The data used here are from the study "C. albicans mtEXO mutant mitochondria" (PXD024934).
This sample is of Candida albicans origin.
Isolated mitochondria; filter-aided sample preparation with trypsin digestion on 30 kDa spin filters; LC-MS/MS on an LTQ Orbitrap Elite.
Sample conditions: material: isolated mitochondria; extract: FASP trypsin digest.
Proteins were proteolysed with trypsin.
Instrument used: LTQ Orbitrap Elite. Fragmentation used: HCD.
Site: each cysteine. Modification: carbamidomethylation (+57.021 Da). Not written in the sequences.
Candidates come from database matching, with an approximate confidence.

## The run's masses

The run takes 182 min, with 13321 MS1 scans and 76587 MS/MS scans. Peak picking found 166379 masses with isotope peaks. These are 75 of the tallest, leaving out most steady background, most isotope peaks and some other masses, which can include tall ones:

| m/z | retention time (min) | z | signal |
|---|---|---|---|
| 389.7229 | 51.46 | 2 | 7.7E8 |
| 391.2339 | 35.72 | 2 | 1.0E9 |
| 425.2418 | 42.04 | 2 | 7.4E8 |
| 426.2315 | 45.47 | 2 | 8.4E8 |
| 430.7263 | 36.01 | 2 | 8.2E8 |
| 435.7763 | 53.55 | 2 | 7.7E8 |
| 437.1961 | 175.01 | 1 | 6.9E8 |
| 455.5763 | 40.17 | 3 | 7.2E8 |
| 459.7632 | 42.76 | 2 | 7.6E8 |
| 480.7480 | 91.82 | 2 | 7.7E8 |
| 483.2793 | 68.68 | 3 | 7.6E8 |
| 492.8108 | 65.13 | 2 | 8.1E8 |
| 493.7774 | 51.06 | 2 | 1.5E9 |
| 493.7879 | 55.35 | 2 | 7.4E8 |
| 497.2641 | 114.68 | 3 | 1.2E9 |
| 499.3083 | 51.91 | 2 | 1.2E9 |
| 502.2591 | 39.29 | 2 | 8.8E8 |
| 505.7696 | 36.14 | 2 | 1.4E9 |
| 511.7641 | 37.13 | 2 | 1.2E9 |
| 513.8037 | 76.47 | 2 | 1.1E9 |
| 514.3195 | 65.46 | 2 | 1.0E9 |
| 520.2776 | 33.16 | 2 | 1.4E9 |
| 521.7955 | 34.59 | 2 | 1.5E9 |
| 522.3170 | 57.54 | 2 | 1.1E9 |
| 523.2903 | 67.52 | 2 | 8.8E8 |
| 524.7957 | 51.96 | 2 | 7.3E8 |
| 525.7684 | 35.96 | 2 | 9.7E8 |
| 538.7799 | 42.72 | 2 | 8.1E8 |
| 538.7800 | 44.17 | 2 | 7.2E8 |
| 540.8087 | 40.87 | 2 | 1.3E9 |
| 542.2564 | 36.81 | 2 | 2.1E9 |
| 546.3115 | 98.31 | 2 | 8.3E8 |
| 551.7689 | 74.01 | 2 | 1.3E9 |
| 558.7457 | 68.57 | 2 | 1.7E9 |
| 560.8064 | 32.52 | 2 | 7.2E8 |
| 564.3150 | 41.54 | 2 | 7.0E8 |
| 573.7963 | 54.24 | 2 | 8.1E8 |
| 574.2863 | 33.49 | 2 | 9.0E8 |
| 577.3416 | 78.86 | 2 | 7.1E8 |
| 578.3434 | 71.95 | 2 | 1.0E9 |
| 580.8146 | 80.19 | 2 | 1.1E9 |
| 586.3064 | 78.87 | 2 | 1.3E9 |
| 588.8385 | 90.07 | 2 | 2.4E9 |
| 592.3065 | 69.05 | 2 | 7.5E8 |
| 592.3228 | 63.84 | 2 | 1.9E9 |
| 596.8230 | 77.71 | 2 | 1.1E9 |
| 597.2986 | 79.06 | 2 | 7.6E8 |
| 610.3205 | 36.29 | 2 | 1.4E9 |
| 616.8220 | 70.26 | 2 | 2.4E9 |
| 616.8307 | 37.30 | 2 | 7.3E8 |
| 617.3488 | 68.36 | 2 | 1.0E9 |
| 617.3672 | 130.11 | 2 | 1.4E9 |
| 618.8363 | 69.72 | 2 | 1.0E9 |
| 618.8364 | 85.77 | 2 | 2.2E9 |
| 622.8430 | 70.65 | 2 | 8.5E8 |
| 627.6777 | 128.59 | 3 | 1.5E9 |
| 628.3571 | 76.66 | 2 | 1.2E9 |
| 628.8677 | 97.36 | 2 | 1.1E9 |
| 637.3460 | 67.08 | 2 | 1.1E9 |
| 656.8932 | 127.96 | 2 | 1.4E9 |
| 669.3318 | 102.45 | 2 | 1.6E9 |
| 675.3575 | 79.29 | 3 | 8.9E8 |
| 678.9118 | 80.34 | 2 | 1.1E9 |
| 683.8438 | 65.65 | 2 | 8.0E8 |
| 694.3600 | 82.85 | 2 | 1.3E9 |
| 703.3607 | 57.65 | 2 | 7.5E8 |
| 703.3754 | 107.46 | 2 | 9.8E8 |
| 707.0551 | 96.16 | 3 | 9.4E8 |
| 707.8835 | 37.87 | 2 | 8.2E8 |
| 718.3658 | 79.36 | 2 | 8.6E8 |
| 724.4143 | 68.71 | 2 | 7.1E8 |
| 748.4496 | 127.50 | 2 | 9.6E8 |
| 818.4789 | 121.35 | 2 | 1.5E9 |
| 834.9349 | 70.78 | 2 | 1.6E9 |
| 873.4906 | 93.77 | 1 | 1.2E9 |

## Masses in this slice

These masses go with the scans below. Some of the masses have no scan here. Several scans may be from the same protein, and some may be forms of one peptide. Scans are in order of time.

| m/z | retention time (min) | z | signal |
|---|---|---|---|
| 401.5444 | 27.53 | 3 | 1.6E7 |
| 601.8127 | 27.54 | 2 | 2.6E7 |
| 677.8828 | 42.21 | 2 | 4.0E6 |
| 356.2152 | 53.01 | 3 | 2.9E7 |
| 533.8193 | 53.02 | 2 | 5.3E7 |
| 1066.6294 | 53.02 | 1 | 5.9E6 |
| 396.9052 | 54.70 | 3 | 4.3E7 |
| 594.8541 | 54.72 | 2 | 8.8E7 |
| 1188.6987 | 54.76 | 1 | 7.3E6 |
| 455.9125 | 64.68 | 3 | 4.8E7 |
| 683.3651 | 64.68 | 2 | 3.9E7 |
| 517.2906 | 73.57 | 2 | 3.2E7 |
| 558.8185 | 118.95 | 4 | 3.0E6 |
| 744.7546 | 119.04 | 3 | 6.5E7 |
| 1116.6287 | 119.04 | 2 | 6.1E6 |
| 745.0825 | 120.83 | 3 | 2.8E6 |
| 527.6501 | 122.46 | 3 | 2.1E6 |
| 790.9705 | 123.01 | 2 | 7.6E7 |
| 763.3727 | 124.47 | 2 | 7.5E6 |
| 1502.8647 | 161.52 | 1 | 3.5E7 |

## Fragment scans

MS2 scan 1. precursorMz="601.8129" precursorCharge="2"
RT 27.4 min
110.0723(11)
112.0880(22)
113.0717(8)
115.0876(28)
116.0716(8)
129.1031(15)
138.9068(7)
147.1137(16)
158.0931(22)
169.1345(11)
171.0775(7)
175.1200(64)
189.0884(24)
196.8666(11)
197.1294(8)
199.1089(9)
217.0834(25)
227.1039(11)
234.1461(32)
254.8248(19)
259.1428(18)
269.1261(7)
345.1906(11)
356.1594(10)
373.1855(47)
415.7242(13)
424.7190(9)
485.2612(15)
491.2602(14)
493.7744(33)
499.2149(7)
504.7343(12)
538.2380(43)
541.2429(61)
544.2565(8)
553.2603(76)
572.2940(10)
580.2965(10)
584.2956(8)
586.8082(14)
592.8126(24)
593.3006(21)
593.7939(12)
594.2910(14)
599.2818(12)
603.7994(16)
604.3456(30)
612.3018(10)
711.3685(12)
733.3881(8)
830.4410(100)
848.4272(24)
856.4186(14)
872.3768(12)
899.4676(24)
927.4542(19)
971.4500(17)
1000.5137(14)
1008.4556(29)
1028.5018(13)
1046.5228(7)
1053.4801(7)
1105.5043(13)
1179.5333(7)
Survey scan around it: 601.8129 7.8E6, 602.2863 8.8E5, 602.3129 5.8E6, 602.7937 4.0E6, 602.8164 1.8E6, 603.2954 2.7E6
Peak identities: 175.1200 -> y1, 491.2602 -> y5, 604.3456 -> y6, 733.3881 -> y7, 830.4410 -> y8, 415.7242 -> y8++, 493.7744 -> y9++, 217.0834 -> b2, 373.1855 -> b3, 599.2818 -> b5, 856.4186 -> b8, 927.4542 -> b9, 1028.5018 -> b10, 158.0931 -> y1-NH3, 259.1428 -> y2-NH3, 485.2612 -> y9-NH3++, 356.1594 -> b3-NH3, 189.0884 -> a2, 345.1906 -> a3, 899.4676 -> a9, 1000.5137 -> a10, 592.8126 -> precursor-H2O++, 593.3006 -> precursor-NH3++, 199.1089 -> PE-CO internal, 227.1039 -> PE internal, 112.0880 -> Imm-R-NH3
Candidate: SERPELGSATR
Confidence in the match: very high
Source protein: Probable electron transfer flavoprotein subunit alpha (CAALFM_C604560WA, A0A1D8PQF9)

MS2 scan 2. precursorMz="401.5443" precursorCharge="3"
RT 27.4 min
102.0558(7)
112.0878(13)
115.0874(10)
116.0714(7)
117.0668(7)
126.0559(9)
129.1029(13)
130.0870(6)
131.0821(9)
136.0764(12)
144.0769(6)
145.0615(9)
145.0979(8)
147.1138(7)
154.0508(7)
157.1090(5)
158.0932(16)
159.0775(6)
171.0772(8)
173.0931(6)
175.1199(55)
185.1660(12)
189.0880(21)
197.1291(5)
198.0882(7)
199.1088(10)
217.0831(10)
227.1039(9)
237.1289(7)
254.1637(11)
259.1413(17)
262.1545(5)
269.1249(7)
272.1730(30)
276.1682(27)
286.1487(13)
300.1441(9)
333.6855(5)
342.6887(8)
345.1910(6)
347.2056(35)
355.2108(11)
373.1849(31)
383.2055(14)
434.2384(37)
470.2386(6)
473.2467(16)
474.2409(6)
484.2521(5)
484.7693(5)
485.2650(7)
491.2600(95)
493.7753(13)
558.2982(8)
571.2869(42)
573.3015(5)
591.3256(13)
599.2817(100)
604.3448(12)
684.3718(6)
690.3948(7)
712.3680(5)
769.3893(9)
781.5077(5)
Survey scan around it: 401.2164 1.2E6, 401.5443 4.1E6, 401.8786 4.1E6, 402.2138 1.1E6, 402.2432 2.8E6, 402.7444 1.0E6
Same neutral mass as scan 1, in a different charge state and at about the same time. Shared peaks include that scan's b2, b3, b5, y1, y5, y6 and y9++.
Peak identities: 175.1199 -> y1, 276.1682 -> y2, 347.2056 -> y3, 434.2384 -> y4, 491.2600 -> y5, 604.3448 -> y6, 493.7753 -> y9++, 558.2982 -> y10++, 217.0831 -> b2, 373.1849 -> b3, 470.2386 -> b4, 599.2817 -> b5, 300.1441 -> b5++, 712.3680 -> b6, 769.3893 -> b7, 157.1090 -> y1-H2O, 158.0932 -> y1-NH3, 259.1413 -> y2-NH3, 473.2467 -> y5-H2O, 237.1289 -> y5-H2O++, 484.7693 -> y9-H2O++, 485.2650 -> y9-NH3++, 189.0880 -> a2, 345.1910 -> a3, 571.2869 -> a5, 684.3718 -> a6, 117.0668 -> GS-CO internal, 131.0821 -> SA-CO internal, 145.0615 -> GS internal, 145.0979 -> AT-CO internal, 159.0775 -> SA internal, 173.0931 -> AT internal, 199.1088 -> PE-CO internal, 227.1039 -> PE internal, 254.1637 -> RP internal, 383.2055 -> ERP internal, 102.0558 -> Imm-E, 112.0878 -> Imm-R-NH3
Candidate: SERPELGSATR
Confidence in the match: very high
Source protein: Probable electron transfer flavoprotein subunit alpha (CAALFM_C604560WA, A0A1D8PQF9)

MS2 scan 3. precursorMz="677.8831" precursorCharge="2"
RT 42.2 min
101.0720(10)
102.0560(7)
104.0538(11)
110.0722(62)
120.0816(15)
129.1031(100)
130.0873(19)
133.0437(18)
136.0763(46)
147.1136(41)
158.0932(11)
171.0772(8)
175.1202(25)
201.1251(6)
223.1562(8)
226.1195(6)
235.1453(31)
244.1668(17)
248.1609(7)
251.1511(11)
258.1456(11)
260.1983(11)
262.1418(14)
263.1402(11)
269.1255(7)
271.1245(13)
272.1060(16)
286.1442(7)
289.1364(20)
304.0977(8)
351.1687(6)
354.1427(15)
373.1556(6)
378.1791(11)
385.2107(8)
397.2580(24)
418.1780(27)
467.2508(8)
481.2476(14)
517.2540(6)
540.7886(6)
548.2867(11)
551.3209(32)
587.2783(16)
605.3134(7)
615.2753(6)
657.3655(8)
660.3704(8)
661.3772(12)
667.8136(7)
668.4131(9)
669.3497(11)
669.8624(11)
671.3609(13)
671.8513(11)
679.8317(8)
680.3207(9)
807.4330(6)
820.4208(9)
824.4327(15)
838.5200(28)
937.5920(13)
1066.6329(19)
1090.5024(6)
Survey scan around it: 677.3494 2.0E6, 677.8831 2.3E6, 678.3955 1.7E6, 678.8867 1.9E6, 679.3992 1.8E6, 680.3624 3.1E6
Peak identities: 147.1136 -> y1, 260.1983 -> y2, 397.2580 -> y3, 668.4131 -> y6, 838.5200 -> y8, 937.5920 -> y9, 1066.6329 -> y10, 289.1364 -> b2, 418.1780 -> b3, 548.2867 -> b10++, 129.1031 -> y1-H2O, 130.0873 -> y1-NH3, 271.1245 -> b2-H2O, 272.1060 -> b2-NH3, 669.3497 -> b6-H2O, 133.0437 -> a1, 286.1442 -> EVG internal, 102.0560 -> Imm-E, 110.0722 -> Imm-H
Candidate: CKEVGITAVHIK
Confidence in the match: very high
Source protein: Small ribosomal subunit protein uS11 (RPS14B, A0A1D8PDT3) (or a close relative)

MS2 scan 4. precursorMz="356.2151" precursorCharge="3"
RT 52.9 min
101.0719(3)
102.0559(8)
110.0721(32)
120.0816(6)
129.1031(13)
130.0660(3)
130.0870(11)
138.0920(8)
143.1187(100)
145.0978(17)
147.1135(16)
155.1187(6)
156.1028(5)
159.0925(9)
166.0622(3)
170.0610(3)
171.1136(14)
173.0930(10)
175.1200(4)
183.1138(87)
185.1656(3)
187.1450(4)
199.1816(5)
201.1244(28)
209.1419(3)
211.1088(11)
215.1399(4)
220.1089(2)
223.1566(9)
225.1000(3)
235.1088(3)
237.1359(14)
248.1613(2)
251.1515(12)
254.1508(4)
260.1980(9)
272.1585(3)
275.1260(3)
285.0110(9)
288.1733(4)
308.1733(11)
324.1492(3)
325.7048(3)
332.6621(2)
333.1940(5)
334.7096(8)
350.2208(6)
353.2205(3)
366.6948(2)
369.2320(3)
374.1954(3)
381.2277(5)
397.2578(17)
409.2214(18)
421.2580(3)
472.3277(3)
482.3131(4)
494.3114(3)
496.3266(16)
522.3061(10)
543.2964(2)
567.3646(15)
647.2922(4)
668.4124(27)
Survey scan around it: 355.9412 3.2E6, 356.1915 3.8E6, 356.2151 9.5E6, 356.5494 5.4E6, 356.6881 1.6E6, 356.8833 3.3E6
Relative to scan 3, the neutral mass is about 288.13 Da lighter. Recurring here: that scan's y1, y2, y3 and y6.
Peak identities: 147.1135 -> y1, 260.1980 -> y2, 397.2578 -> y3, 496.3266 -> y4, 567.3646 -> y5, 668.4124 -> y6, 334.7096 -> y6++, 129.1031 -> y1-H2O, 130.0870 -> y1-NH3, 325.7048 -> y6-H2O++, 211.1088 -> b2-H2O, 102.0559 -> a1, 201.1244 -> a2, 308.1733 -> AVH internal, 350.2208 -> VHI internal, 409.2214 -> TAVH internal, 421.2580 -> AVHI internal, 110.0721 -> Imm-H
Candidate: EVGITAVHIK
Confidence in the match: very high
Source protein: Small ribosomal subunit protein uS11 (RPS14B, A0A1D8PDT3) (or a close relative)

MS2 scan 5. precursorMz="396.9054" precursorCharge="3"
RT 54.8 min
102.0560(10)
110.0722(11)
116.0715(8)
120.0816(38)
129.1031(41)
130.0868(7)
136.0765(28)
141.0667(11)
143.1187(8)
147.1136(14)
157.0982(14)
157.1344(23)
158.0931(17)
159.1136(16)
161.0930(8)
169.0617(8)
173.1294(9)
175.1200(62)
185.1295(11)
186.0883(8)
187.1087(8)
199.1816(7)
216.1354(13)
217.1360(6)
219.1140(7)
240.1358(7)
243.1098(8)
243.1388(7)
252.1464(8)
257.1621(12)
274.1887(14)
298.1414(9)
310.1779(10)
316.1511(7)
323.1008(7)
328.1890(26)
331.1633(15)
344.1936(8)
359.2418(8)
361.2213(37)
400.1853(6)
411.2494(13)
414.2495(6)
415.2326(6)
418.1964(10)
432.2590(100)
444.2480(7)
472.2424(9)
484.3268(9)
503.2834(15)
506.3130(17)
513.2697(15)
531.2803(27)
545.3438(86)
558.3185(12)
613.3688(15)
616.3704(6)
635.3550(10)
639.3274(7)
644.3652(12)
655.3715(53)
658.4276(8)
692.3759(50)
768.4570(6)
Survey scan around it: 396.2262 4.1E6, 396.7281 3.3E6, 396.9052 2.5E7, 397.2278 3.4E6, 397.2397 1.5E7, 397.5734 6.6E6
Peak identities: 175.1200 -> y1, 274.1887 -> y2, 361.2213 -> y3, 432.2590 -> y4, 545.3438 -> y5, 658.4276 -> y6, 216.1354 -> b2, 331.1633 -> b3, 418.1964 -> b4, 531.2803 -> b5, 644.3652 -> b6, 158.0931 -> y1-NH3, 257.1621 -> y2-NH3, 344.1936 -> y3-NH3, 414.2495 -> y4-H2O, 415.2326 -> y4-NH3, 400.1853 -> b4-H2O, 513.2697 -> b5-H2O, 503.2834 -> a5, 616.3704 -> a6, 157.1344 -> LA-CO internal, 159.1136 -> SV-CO internal, 185.1295 -> LA internal, 187.1087 -> SV internal, 298.1414 -> DSI-H2O internal, 316.1511 -> DSI internal, 444.2480 -> KDSI internal
Candidate: SKDSIILASVR
Confidence in the match: very high
Source protein: Probable electron transfer flavoprotein subunit alpha (CAALFM_C604560WA, A0A1D8PQF9)

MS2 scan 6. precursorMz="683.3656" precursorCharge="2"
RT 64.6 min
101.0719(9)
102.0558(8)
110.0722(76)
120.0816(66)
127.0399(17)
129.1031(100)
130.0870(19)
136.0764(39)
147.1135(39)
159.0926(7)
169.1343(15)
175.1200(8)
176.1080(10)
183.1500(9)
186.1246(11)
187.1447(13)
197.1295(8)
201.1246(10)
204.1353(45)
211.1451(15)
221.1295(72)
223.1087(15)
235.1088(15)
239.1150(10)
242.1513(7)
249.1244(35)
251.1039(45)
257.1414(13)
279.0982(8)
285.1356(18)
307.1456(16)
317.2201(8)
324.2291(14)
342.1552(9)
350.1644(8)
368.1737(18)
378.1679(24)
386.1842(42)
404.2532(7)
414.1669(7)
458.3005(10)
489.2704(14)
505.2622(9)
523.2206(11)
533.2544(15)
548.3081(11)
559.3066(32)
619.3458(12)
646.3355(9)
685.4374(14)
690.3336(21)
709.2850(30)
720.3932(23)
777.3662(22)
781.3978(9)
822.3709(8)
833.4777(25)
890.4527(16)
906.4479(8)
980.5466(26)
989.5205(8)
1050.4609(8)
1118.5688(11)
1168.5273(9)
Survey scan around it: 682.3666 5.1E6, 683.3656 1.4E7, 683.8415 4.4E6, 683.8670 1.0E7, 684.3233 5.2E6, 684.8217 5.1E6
Peak identities: 147.1135 -> y1, 204.1353 -> y2, 317.2201 -> y3, 404.2532 -> y4, 548.3081 -> y6, 619.3458 -> y7, 720.3932 -> y8, 833.4777 -> y9, 980.5466 -> y10, 559.3066 -> y11++, 249.1244 -> b2, 386.1842 -> b3, 533.2544 -> b4, 646.3355 -> b5, 129.1031 -> y1-H2O, 130.0870 -> y1-NH3, 186.1246 -> y2-H2O, 368.1737 -> b3-H2O, 221.1295 -> a2, 505.2622 -> a4, 201.1246 -> SI internal, 239.1150 -> TH internal, 257.1414 -> HF-CO internal, 285.1356 -> HF internal, 110.0722 -> Imm-H, 120.0816 -> Imm-F
Candidate: FTHFLTAGSSIGK
Confidence in the match: very high
Source protein: Probable electron transfer flavoprotein subunit alpha (CAALFM_C604560WA, A0A1D8PQF9)
Probably mixed in: TFEVISPSTEEK, charge 2, m/z 683.84; its peaks: 378.1679 -> b3, 690.3336 -> y6, 777.3662 -> y7, 890.4527 -> y8, 989.5205 -> y9, 1118.5688 -> y10

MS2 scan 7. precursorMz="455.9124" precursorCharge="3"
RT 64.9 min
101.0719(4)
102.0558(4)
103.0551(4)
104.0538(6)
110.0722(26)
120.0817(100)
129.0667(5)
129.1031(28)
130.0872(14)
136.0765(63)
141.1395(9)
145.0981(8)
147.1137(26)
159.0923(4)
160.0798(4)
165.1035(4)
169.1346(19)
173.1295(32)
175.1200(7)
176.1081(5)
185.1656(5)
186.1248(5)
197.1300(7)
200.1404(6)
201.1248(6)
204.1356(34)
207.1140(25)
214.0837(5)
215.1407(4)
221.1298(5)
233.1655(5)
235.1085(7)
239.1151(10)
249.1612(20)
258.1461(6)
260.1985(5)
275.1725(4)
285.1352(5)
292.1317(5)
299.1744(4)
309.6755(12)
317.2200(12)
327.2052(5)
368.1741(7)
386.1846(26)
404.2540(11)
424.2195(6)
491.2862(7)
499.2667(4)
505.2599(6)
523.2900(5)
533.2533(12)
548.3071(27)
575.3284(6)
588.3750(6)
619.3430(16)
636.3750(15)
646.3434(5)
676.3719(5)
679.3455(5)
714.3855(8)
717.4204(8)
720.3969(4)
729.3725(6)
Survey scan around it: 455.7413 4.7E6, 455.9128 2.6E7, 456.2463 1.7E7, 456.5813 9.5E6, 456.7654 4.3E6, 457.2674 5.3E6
The same neutral mass as scan 6, at another charge and at about the same time. Recurring here: that scan's b5, y1, y2, y3, y4, y6, y7 and y8.
Peak identities: 147.1137 -> y1, 204.1356 -> y2, 317.2200 -> y3, 404.2540 -> y4, 491.2862 -> y5, 548.3071 -> y6, 619.3430 -> y7, 720.3969 -> y8, 386.1846 -> b3, 533.2533 -> b4, 646.3434 -> b5, 129.1031 -> y1-H2O, 130.0872 -> y1-NH3, 186.1248 -> y2-H2O, 368.1741 -> b3-H2O, 729.3725 -> b6-H2O, 221.1298 -> a2, 505.2599 -> a4, 101.0719 -> AG-CO internal, 129.0667 -> AG internal, 173.1295 -> SI-CO internal, 197.1300 -> LT-H2O internal, 201.1248 -> SI internal, 215.1407 -> LT internal, 239.1151 -> TH internal, 258.1461 -> SIG internal, 285.1352 -> HF internal, 499.2667 -> THFL internal, 110.0722 -> Imm-H, 120.0817 -> Imm-F
Candidate: FTHFLTAGSSIGK
Confidence in the match: very high
Source protein: Probable electron transfer flavoprotein subunit alpha (CAALFM_C604560WA, A0A1D8PQF9)

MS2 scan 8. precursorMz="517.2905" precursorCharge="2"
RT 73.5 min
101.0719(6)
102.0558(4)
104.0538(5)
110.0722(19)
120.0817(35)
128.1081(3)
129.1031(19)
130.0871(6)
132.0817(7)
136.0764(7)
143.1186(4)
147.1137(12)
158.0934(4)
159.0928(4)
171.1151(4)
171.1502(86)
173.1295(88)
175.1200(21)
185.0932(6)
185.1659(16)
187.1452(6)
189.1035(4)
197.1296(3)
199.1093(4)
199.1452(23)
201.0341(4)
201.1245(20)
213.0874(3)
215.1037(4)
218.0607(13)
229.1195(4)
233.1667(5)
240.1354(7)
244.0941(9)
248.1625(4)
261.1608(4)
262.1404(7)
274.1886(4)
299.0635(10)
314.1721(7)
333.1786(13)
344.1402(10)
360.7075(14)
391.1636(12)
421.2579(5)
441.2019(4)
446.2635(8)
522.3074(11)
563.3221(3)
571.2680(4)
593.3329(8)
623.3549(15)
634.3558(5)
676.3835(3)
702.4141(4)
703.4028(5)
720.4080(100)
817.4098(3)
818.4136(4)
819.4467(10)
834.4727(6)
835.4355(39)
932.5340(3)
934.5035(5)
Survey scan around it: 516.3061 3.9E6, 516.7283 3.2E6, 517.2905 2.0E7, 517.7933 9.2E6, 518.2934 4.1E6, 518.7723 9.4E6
Peak identities: 175.1200 -> y1, 274.1886 -> y2, 421.2579 -> y3, 522.3074 -> y4, 623.3549 -> y5, 720.4080 -> y6, 360.7075 -> y6++, 835.4355 -> y7, 934.5035 -> y8, 199.1452 -> b2, 314.1721 -> b3, 158.0934 -> y1-NH3, 818.4136 -> y7-NH3, 171.1502 -> a2, 171.1151 -> PT-CO internal, 185.0932 -> DP-CO internal, 199.1093 -> PT internal, 213.0874 -> DP internal, 215.1037 -> VD internal, 120.0817 -> Imm-F
Candidate: VVDPTTFVR
Confidence in the match: very high
Source protein: Probable electron transfer flavoprotein subunit alpha (CAALFM_C604560WA, A0A1D8PQF9)

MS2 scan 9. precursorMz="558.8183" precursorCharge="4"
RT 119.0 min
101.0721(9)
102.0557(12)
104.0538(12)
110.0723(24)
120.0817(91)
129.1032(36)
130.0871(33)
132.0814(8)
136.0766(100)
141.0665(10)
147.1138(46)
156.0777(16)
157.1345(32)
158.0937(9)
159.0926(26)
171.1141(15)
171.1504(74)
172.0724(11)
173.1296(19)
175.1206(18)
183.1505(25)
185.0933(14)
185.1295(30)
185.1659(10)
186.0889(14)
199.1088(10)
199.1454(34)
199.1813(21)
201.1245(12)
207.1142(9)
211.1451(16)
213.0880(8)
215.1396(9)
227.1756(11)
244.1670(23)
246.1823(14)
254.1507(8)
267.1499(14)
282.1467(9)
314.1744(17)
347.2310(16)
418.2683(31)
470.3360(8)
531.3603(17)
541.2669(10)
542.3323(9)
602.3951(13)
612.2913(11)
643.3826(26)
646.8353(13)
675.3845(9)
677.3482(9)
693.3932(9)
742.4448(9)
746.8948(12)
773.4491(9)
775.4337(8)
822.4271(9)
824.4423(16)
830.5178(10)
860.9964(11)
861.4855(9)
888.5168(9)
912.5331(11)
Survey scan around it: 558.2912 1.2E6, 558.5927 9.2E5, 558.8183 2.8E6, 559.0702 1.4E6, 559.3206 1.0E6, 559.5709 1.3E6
Peak identities: 147.1138 -> y1, 246.1823 -> y2, 347.2310 -> y3, 418.2683 -> y4, 602.3951 -> y6, 773.4491 -> y8, 860.9964 -> y16++, 199.1454 -> b2, 314.1744 -> b3, 129.1032 -> y1-H2O, 130.0871 -> y1-NH3, 201.1245 -> y4-NH3++, 171.1504 -> a2, 157.1345 -> AL-CO internal, 158.0937 -> NA-CO internal, 171.1141 -> PT-CO internal, 172.0724 -> GN internal, 183.1505 -> PI-CO internal, 185.0933 -> DP-CO internal, 185.1295 -> AL internal, 186.0889 -> NA internal, 199.1088 -> PT internal, 211.1451 -> PI internal, 213.0880 -> DP internal, 120.0817 -> Imm-F, 136.0766 -> Imm-Y
Candidate: VVDPTTFVRPIYAGNALATVK
Confidence in the match: very high
Source protein: Probable electron transfer flavoprotein subunit alpha (CAALFM_C604560WA, A0A1D8PQF9)

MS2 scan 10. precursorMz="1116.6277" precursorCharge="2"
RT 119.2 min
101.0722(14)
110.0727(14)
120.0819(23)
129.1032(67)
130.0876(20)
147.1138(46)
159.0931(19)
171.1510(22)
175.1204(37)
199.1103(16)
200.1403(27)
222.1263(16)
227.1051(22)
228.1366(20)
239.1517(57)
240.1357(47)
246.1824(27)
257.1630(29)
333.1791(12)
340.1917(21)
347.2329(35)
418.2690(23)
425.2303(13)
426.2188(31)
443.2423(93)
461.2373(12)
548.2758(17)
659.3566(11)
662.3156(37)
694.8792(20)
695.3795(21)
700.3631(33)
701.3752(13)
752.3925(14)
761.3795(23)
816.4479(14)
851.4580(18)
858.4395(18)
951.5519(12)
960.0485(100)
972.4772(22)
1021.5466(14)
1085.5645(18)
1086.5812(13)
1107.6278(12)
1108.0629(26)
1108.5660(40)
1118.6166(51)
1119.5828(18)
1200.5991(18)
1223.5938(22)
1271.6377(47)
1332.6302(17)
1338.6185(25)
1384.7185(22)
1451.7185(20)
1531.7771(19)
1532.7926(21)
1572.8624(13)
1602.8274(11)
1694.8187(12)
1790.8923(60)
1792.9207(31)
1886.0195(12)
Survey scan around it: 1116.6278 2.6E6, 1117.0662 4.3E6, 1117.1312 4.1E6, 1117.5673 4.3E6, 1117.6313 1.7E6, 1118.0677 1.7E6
The same neutral mass as scan 9, in a different charge state and at about the same time. Recurring here: scan 9's y1, y2, y3 and y4.
Peak identities: 147.1138 -> y1, 246.1824 -> y2, 347.2329 -> y3, 418.2690 -> y4, 960.0485 -> y18++, 851.4580 -> b16++, 1886.0195 -> b18, 129.1032 -> y1-H2O, 130.0876 -> y1-NH3, 171.1510 -> a2, 1107.6278 -> precursor-H2O++, 120.0819 -> Imm-F
Candidate: VVDPTTFVRPIYAGNALATVK
Confidence in the match: high
Source protein: Probable electron transfer flavoprotein subunit alpha (CAALFM_C604560WA, A0A1D8PQF9)
Probably mixed in: NISQTSAFIADINSAPAEIDR, charge 2, m/z 1117.06; its peaks: 175.1204 -> y1, 228.1366 -> b2, 700.3631 -> y6, 858.4395 -> y8, 972.4772 -> y9, 1085.5645 -> y10, 1200.5991 -> y11, 1271.6377 -> y12, 1384.7185 -> y13, 1531.7771 -> y14, 1602.8274 -> y15

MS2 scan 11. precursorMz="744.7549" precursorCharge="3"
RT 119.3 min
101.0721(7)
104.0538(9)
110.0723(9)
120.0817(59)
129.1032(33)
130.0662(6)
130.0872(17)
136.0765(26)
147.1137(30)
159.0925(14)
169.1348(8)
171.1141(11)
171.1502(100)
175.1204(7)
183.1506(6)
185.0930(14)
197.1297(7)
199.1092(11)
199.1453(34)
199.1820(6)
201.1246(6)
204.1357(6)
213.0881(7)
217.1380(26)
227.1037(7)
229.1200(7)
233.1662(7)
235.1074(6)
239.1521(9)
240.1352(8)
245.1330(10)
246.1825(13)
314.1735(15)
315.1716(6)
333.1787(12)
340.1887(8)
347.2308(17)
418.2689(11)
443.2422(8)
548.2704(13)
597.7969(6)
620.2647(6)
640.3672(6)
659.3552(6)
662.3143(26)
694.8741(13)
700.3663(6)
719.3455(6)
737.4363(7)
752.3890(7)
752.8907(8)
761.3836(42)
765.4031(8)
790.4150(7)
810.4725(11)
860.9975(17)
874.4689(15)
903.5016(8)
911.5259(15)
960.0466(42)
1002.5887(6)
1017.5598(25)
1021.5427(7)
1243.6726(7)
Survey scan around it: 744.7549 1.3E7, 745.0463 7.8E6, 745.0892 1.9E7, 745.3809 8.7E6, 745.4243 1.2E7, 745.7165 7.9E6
The same neutral mass as scan 9, at another charge and at about the same time. Recurring here: that scan's b2, b3, y1, y2, y3, y4 and y16++.
Peak identities: 147.1137 -> y1, 246.1825 -> y2, 347.2308 -> y3, 418.2689 -> y4, 810.4725 -> y15++, 860.9975 -> y16++, 911.5259 -> y17++, 960.0466 -> y18++, 640.3672 -> y18+++, 1017.5598 -> y19++, 199.1453 -> b2, 314.1735 -> b3, 129.1032 -> y1-H2O, 130.0872 -> y1-NH3, 201.1246 -> y4-NH3++, 171.1502 -> a2, 171.1141 -> PT-CO internal, 185.0930 -> DP-CO internal, 199.1092 -> PT internal, 213.0881 -> DP internal, 235.1074 -> YA internal, 120.0817 -> Imm-F, 136.0765 -> Imm-Y
Candidate: VVDPTTFVRPIYAGNALATVK
Confidence in the match: very high
Source protein: Probable electron transfer flavoprotein subunit alpha (CAALFM_C604560WA, A0A1D8PQF9)
Probably mixed in: QKWPELLDSDFIVNSQGEK, charge 3, m/z 745.05; its peaks: 333.1787 -> y3, 443.2422 -> b3, 548.2704 -> y5, 662.3143 -> y6, 761.3836 -> y7, 874.4689 -> y8, 1021.5427 -> y9

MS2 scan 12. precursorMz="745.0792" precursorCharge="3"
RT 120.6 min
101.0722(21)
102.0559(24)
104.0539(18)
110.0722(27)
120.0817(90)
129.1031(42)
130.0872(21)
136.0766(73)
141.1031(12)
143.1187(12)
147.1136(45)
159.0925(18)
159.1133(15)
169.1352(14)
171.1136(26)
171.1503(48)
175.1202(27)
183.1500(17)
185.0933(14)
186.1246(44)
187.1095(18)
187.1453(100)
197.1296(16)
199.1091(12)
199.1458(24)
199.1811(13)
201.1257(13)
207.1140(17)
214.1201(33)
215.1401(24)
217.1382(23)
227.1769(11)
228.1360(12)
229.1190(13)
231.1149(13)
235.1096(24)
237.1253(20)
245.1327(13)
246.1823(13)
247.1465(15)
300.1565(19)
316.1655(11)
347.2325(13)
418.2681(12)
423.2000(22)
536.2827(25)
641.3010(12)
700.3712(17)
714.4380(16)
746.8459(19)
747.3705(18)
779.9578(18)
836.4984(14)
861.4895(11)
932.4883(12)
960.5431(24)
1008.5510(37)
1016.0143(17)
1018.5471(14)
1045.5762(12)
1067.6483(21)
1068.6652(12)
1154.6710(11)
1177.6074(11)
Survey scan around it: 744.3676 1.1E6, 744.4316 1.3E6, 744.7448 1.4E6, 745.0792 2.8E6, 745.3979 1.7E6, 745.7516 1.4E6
Against scan 9, the neutral mass is about 0.97 Da heavier. Shared peaks include that scan's b2, y1, y2, y3 and y4. Moved by the same mass, divided by the ion's charge: scan 9's y16++ to 861.4895.
Peak identities: 147.1136 -> y1, 246.1823 -> y2, 347.2325 -> y3, 418.2681 -> y4, 1008.5510 -> y10, 861.4895 -> y16++, 960.5431 -> y18++, 199.1458 -> b2, 129.1031 -> y1-H2O, 130.0872 -> y1-NH3, 201.1257 -> y4-NH3++, 171.1503 -> a2, 300.1565 -> PTT internal, 120.0817 -> Imm-F, 136.0766 -> Imm-Y
Candidate: VVDPTTFVRPIYAGN[Deamidated]ALATVK
Confidence in the match: moderate
Source protein: Probable electron transfer flavoprotein subunit alpha (CAALFM_C604560WA, A0A1D8PQF9), if the peptide is right

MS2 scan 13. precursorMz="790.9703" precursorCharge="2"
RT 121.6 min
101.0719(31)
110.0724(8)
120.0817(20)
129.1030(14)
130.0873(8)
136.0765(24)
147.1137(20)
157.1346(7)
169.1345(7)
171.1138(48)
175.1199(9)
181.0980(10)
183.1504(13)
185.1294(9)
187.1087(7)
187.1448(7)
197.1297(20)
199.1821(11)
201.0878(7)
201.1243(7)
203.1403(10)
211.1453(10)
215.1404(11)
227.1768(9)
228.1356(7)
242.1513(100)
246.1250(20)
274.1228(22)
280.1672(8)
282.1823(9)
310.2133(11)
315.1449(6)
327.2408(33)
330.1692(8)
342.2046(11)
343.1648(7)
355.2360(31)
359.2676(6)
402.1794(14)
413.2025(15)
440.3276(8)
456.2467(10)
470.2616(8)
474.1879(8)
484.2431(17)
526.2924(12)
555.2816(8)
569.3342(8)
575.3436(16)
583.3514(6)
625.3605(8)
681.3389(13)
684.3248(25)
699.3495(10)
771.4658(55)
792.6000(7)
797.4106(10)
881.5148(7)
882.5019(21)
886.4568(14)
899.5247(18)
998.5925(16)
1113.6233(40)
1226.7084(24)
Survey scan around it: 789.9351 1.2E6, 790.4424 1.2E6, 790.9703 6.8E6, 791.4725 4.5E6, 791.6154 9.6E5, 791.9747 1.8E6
Peak identities: 147.1137 -> y1, 359.2676 -> y3, 575.3436 -> y5, 771.4658 -> y7, 899.5247 -> y8, 998.5925 -> y9, 1113.6233 -> y10, 1226.7084 -> y11, 171.1138 -> b2, 242.1513 -> b3, 355.2360 -> b4, 583.3514 -> b6, 129.1030 -> y1-H2O, 130.0873 -> y1-NH3, 881.5148 -> y8-H2O, 882.5019 -> y8-NH3, 327.2408 -> a4, 157.1346 -> AL-CO internal, 169.1345 -> PV-CO internal, 185.1294 -> AL internal, 187.1087 -> VS internal, 197.1297 -> PV internal, 199.1821 -> LL-CO internal, 227.1768 -> LL internal, 228.1356 -> VQ internal, 330.1692 -> SEI internal, 342.2046 -> LLD internal, 343.1648 -> DVQ internal, 413.2025 -> PVSE internal, 456.2467 -> LDVQ internal, 526.2924 -> PVSEI internal, 625.3605 -> PVSEIV internal, 101.0719 -> Imm-Q
Candidate: LGALLDVQPVSEIVK
Confidence in the match: very high
Source protein: Probable electron transfer flavoprotein subunit alpha (CAALFM_C604560WA, A0A1D8PQF9)

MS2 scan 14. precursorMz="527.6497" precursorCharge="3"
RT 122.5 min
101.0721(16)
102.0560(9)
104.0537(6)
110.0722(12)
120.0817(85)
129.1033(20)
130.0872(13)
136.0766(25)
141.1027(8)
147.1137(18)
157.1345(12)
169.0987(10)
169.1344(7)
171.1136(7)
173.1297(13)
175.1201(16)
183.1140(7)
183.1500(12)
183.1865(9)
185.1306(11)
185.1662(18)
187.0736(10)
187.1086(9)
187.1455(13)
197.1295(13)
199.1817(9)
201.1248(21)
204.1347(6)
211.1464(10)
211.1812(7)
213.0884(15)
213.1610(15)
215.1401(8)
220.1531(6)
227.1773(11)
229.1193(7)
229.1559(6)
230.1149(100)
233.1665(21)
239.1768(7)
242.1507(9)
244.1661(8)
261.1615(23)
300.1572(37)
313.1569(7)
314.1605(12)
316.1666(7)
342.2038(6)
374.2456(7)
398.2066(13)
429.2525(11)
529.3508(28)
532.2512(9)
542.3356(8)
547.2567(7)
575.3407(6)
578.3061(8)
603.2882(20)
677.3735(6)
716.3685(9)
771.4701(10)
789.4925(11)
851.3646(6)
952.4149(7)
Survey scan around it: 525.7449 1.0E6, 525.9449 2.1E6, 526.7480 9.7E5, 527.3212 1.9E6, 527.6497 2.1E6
The same neutral mass as scan 13, at another charge. Recurring here: that scan's b2, b3, y1, y5 and y7.
Peak identities: 147.1137 -> y1, 575.3407 -> y5, 771.4701 -> y7, 171.1136 -> b2, 242.1507 -> b3, 129.1033 -> y1-H2O, 130.0872 -> y1-NH3, 229.1559 -> y2-NH3, 101.0721 -> Imm-Q, 102.0560 -> Imm-E
Candidate: LGALLDVQPVSEIVK
Confidence in the match: high
Source protein: Probable electron transfer flavoprotein subunit alpha (CAALFM_C604560WA, A0A1D8PQF9)

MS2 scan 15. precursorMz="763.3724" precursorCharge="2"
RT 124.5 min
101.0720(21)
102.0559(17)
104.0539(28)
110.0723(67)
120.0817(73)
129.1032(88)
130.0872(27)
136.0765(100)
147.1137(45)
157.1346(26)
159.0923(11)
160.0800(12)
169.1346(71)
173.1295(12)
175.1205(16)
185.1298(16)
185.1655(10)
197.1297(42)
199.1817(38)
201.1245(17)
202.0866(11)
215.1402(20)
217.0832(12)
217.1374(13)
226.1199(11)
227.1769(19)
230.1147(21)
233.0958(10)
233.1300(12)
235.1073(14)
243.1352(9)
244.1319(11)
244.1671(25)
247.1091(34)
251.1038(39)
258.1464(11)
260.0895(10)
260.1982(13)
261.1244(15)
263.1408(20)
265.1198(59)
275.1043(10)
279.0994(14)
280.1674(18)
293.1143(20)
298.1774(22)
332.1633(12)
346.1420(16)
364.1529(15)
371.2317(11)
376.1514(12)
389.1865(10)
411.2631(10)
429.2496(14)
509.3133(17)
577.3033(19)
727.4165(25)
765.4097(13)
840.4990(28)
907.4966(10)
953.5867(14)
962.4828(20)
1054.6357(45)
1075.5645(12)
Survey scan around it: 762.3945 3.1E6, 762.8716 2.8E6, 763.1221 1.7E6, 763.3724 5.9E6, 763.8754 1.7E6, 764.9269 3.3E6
Peak identities: -
Candidate: no peptide assigned

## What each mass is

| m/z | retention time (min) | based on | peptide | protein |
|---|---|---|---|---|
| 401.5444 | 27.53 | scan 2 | SERPELGSATR | Probable electron transfer flavoprotein subunit alpha (A0A1D8PQF9) |
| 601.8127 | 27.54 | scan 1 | SERPELGSATR | Probable electron transfer flavoprotein subunit alpha (A0A1D8PQF9) |
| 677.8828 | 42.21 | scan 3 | CKEVGITAVHIK | RPS14B (or a close relative) |
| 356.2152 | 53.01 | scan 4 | EVGITAVHIK | RPS14B (or a close relative) |
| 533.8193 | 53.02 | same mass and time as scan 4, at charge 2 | EVGITAVHIK | RPS14B (or a close relative) |
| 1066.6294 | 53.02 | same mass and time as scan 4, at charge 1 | EVGITAVHIK | RPS14B (or a close relative) |
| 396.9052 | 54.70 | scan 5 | SKDSIILASVR | Probable electron transfer flavoprotein subunit alpha (A0A1D8PQF9) |
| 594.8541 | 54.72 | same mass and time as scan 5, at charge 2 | SKDSIILASVR | Probable electron transfer flavoprotein subunit alpha (A0A1D8PQF9) |
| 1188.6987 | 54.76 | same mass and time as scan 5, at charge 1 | SKDSIILASVR | Probable electron transfer flavoprotein subunit alpha (A0A1D8PQF9) |
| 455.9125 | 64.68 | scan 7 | FTHFLTAGSSIGK | Probable electron transfer flavoprotein subunit alpha (A0A1D8PQF9) |
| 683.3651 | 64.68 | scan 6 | FTHFLTAGSSIGK | Probable electron transfer flavoprotein subunit alpha (A0A1D8PQF9) |
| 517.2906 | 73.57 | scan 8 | VVDPTTFVR | Probable electron transfer flavoprotein subunit alpha (A0A1D8PQF9) |
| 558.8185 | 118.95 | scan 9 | VVDPTTFVRPIYAGNALATVK | Probable electron transfer flavoprotein subunit alpha (A0A1D8PQF9) |
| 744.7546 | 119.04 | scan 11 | VVDPTTFVRPIYAGNALATVK | Probable electron transfer flavoprotein subunit alpha (A0A1D8PQF9) |
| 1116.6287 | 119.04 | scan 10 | VVDPTTFVRPIYAGNALATVK | Probable electron transfer flavoprotein subunit alpha (A0A1D8PQF9) |
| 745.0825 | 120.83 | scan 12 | VVDPTTFVRPIYAGN[Deamidated]ALATVK (uncertain) | Probable electron transfer flavoprotein subunit alpha (A0A1D8PQF9), if the peptide is right |
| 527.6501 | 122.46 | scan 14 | LGALLDVQPVSEIVK | Probable electron transfer flavoprotein subunit alpha (A0A1D8PQF9) |
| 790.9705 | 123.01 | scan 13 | LGALLDVQPVSEIVK | Probable electron transfer flavoprotein subunit alpha (A0A1D8PQF9) |
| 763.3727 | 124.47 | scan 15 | unlabelled | - |
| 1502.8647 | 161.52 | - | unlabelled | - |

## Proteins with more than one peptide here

- Scans 1, 2, 5, 6, 7, 8, 9, 10, 11, 13 and 14: 6 peptides of Probable electron transfer flavoprotein subunit alpha (CAALFM_C604560WA, A0A1D8PQF9). These scans cover residues 102-114, 120-166 and 205-215 of its 329 residues. Scan 12 may belong here too.
- Scans 3 and 4: 2 peptides of Small ribosomal subunit protein uS11 (RPS14B, A0A1D8PDT3). These scans cover residues 66-77 of its 132 residues. Each could also come from a close relative.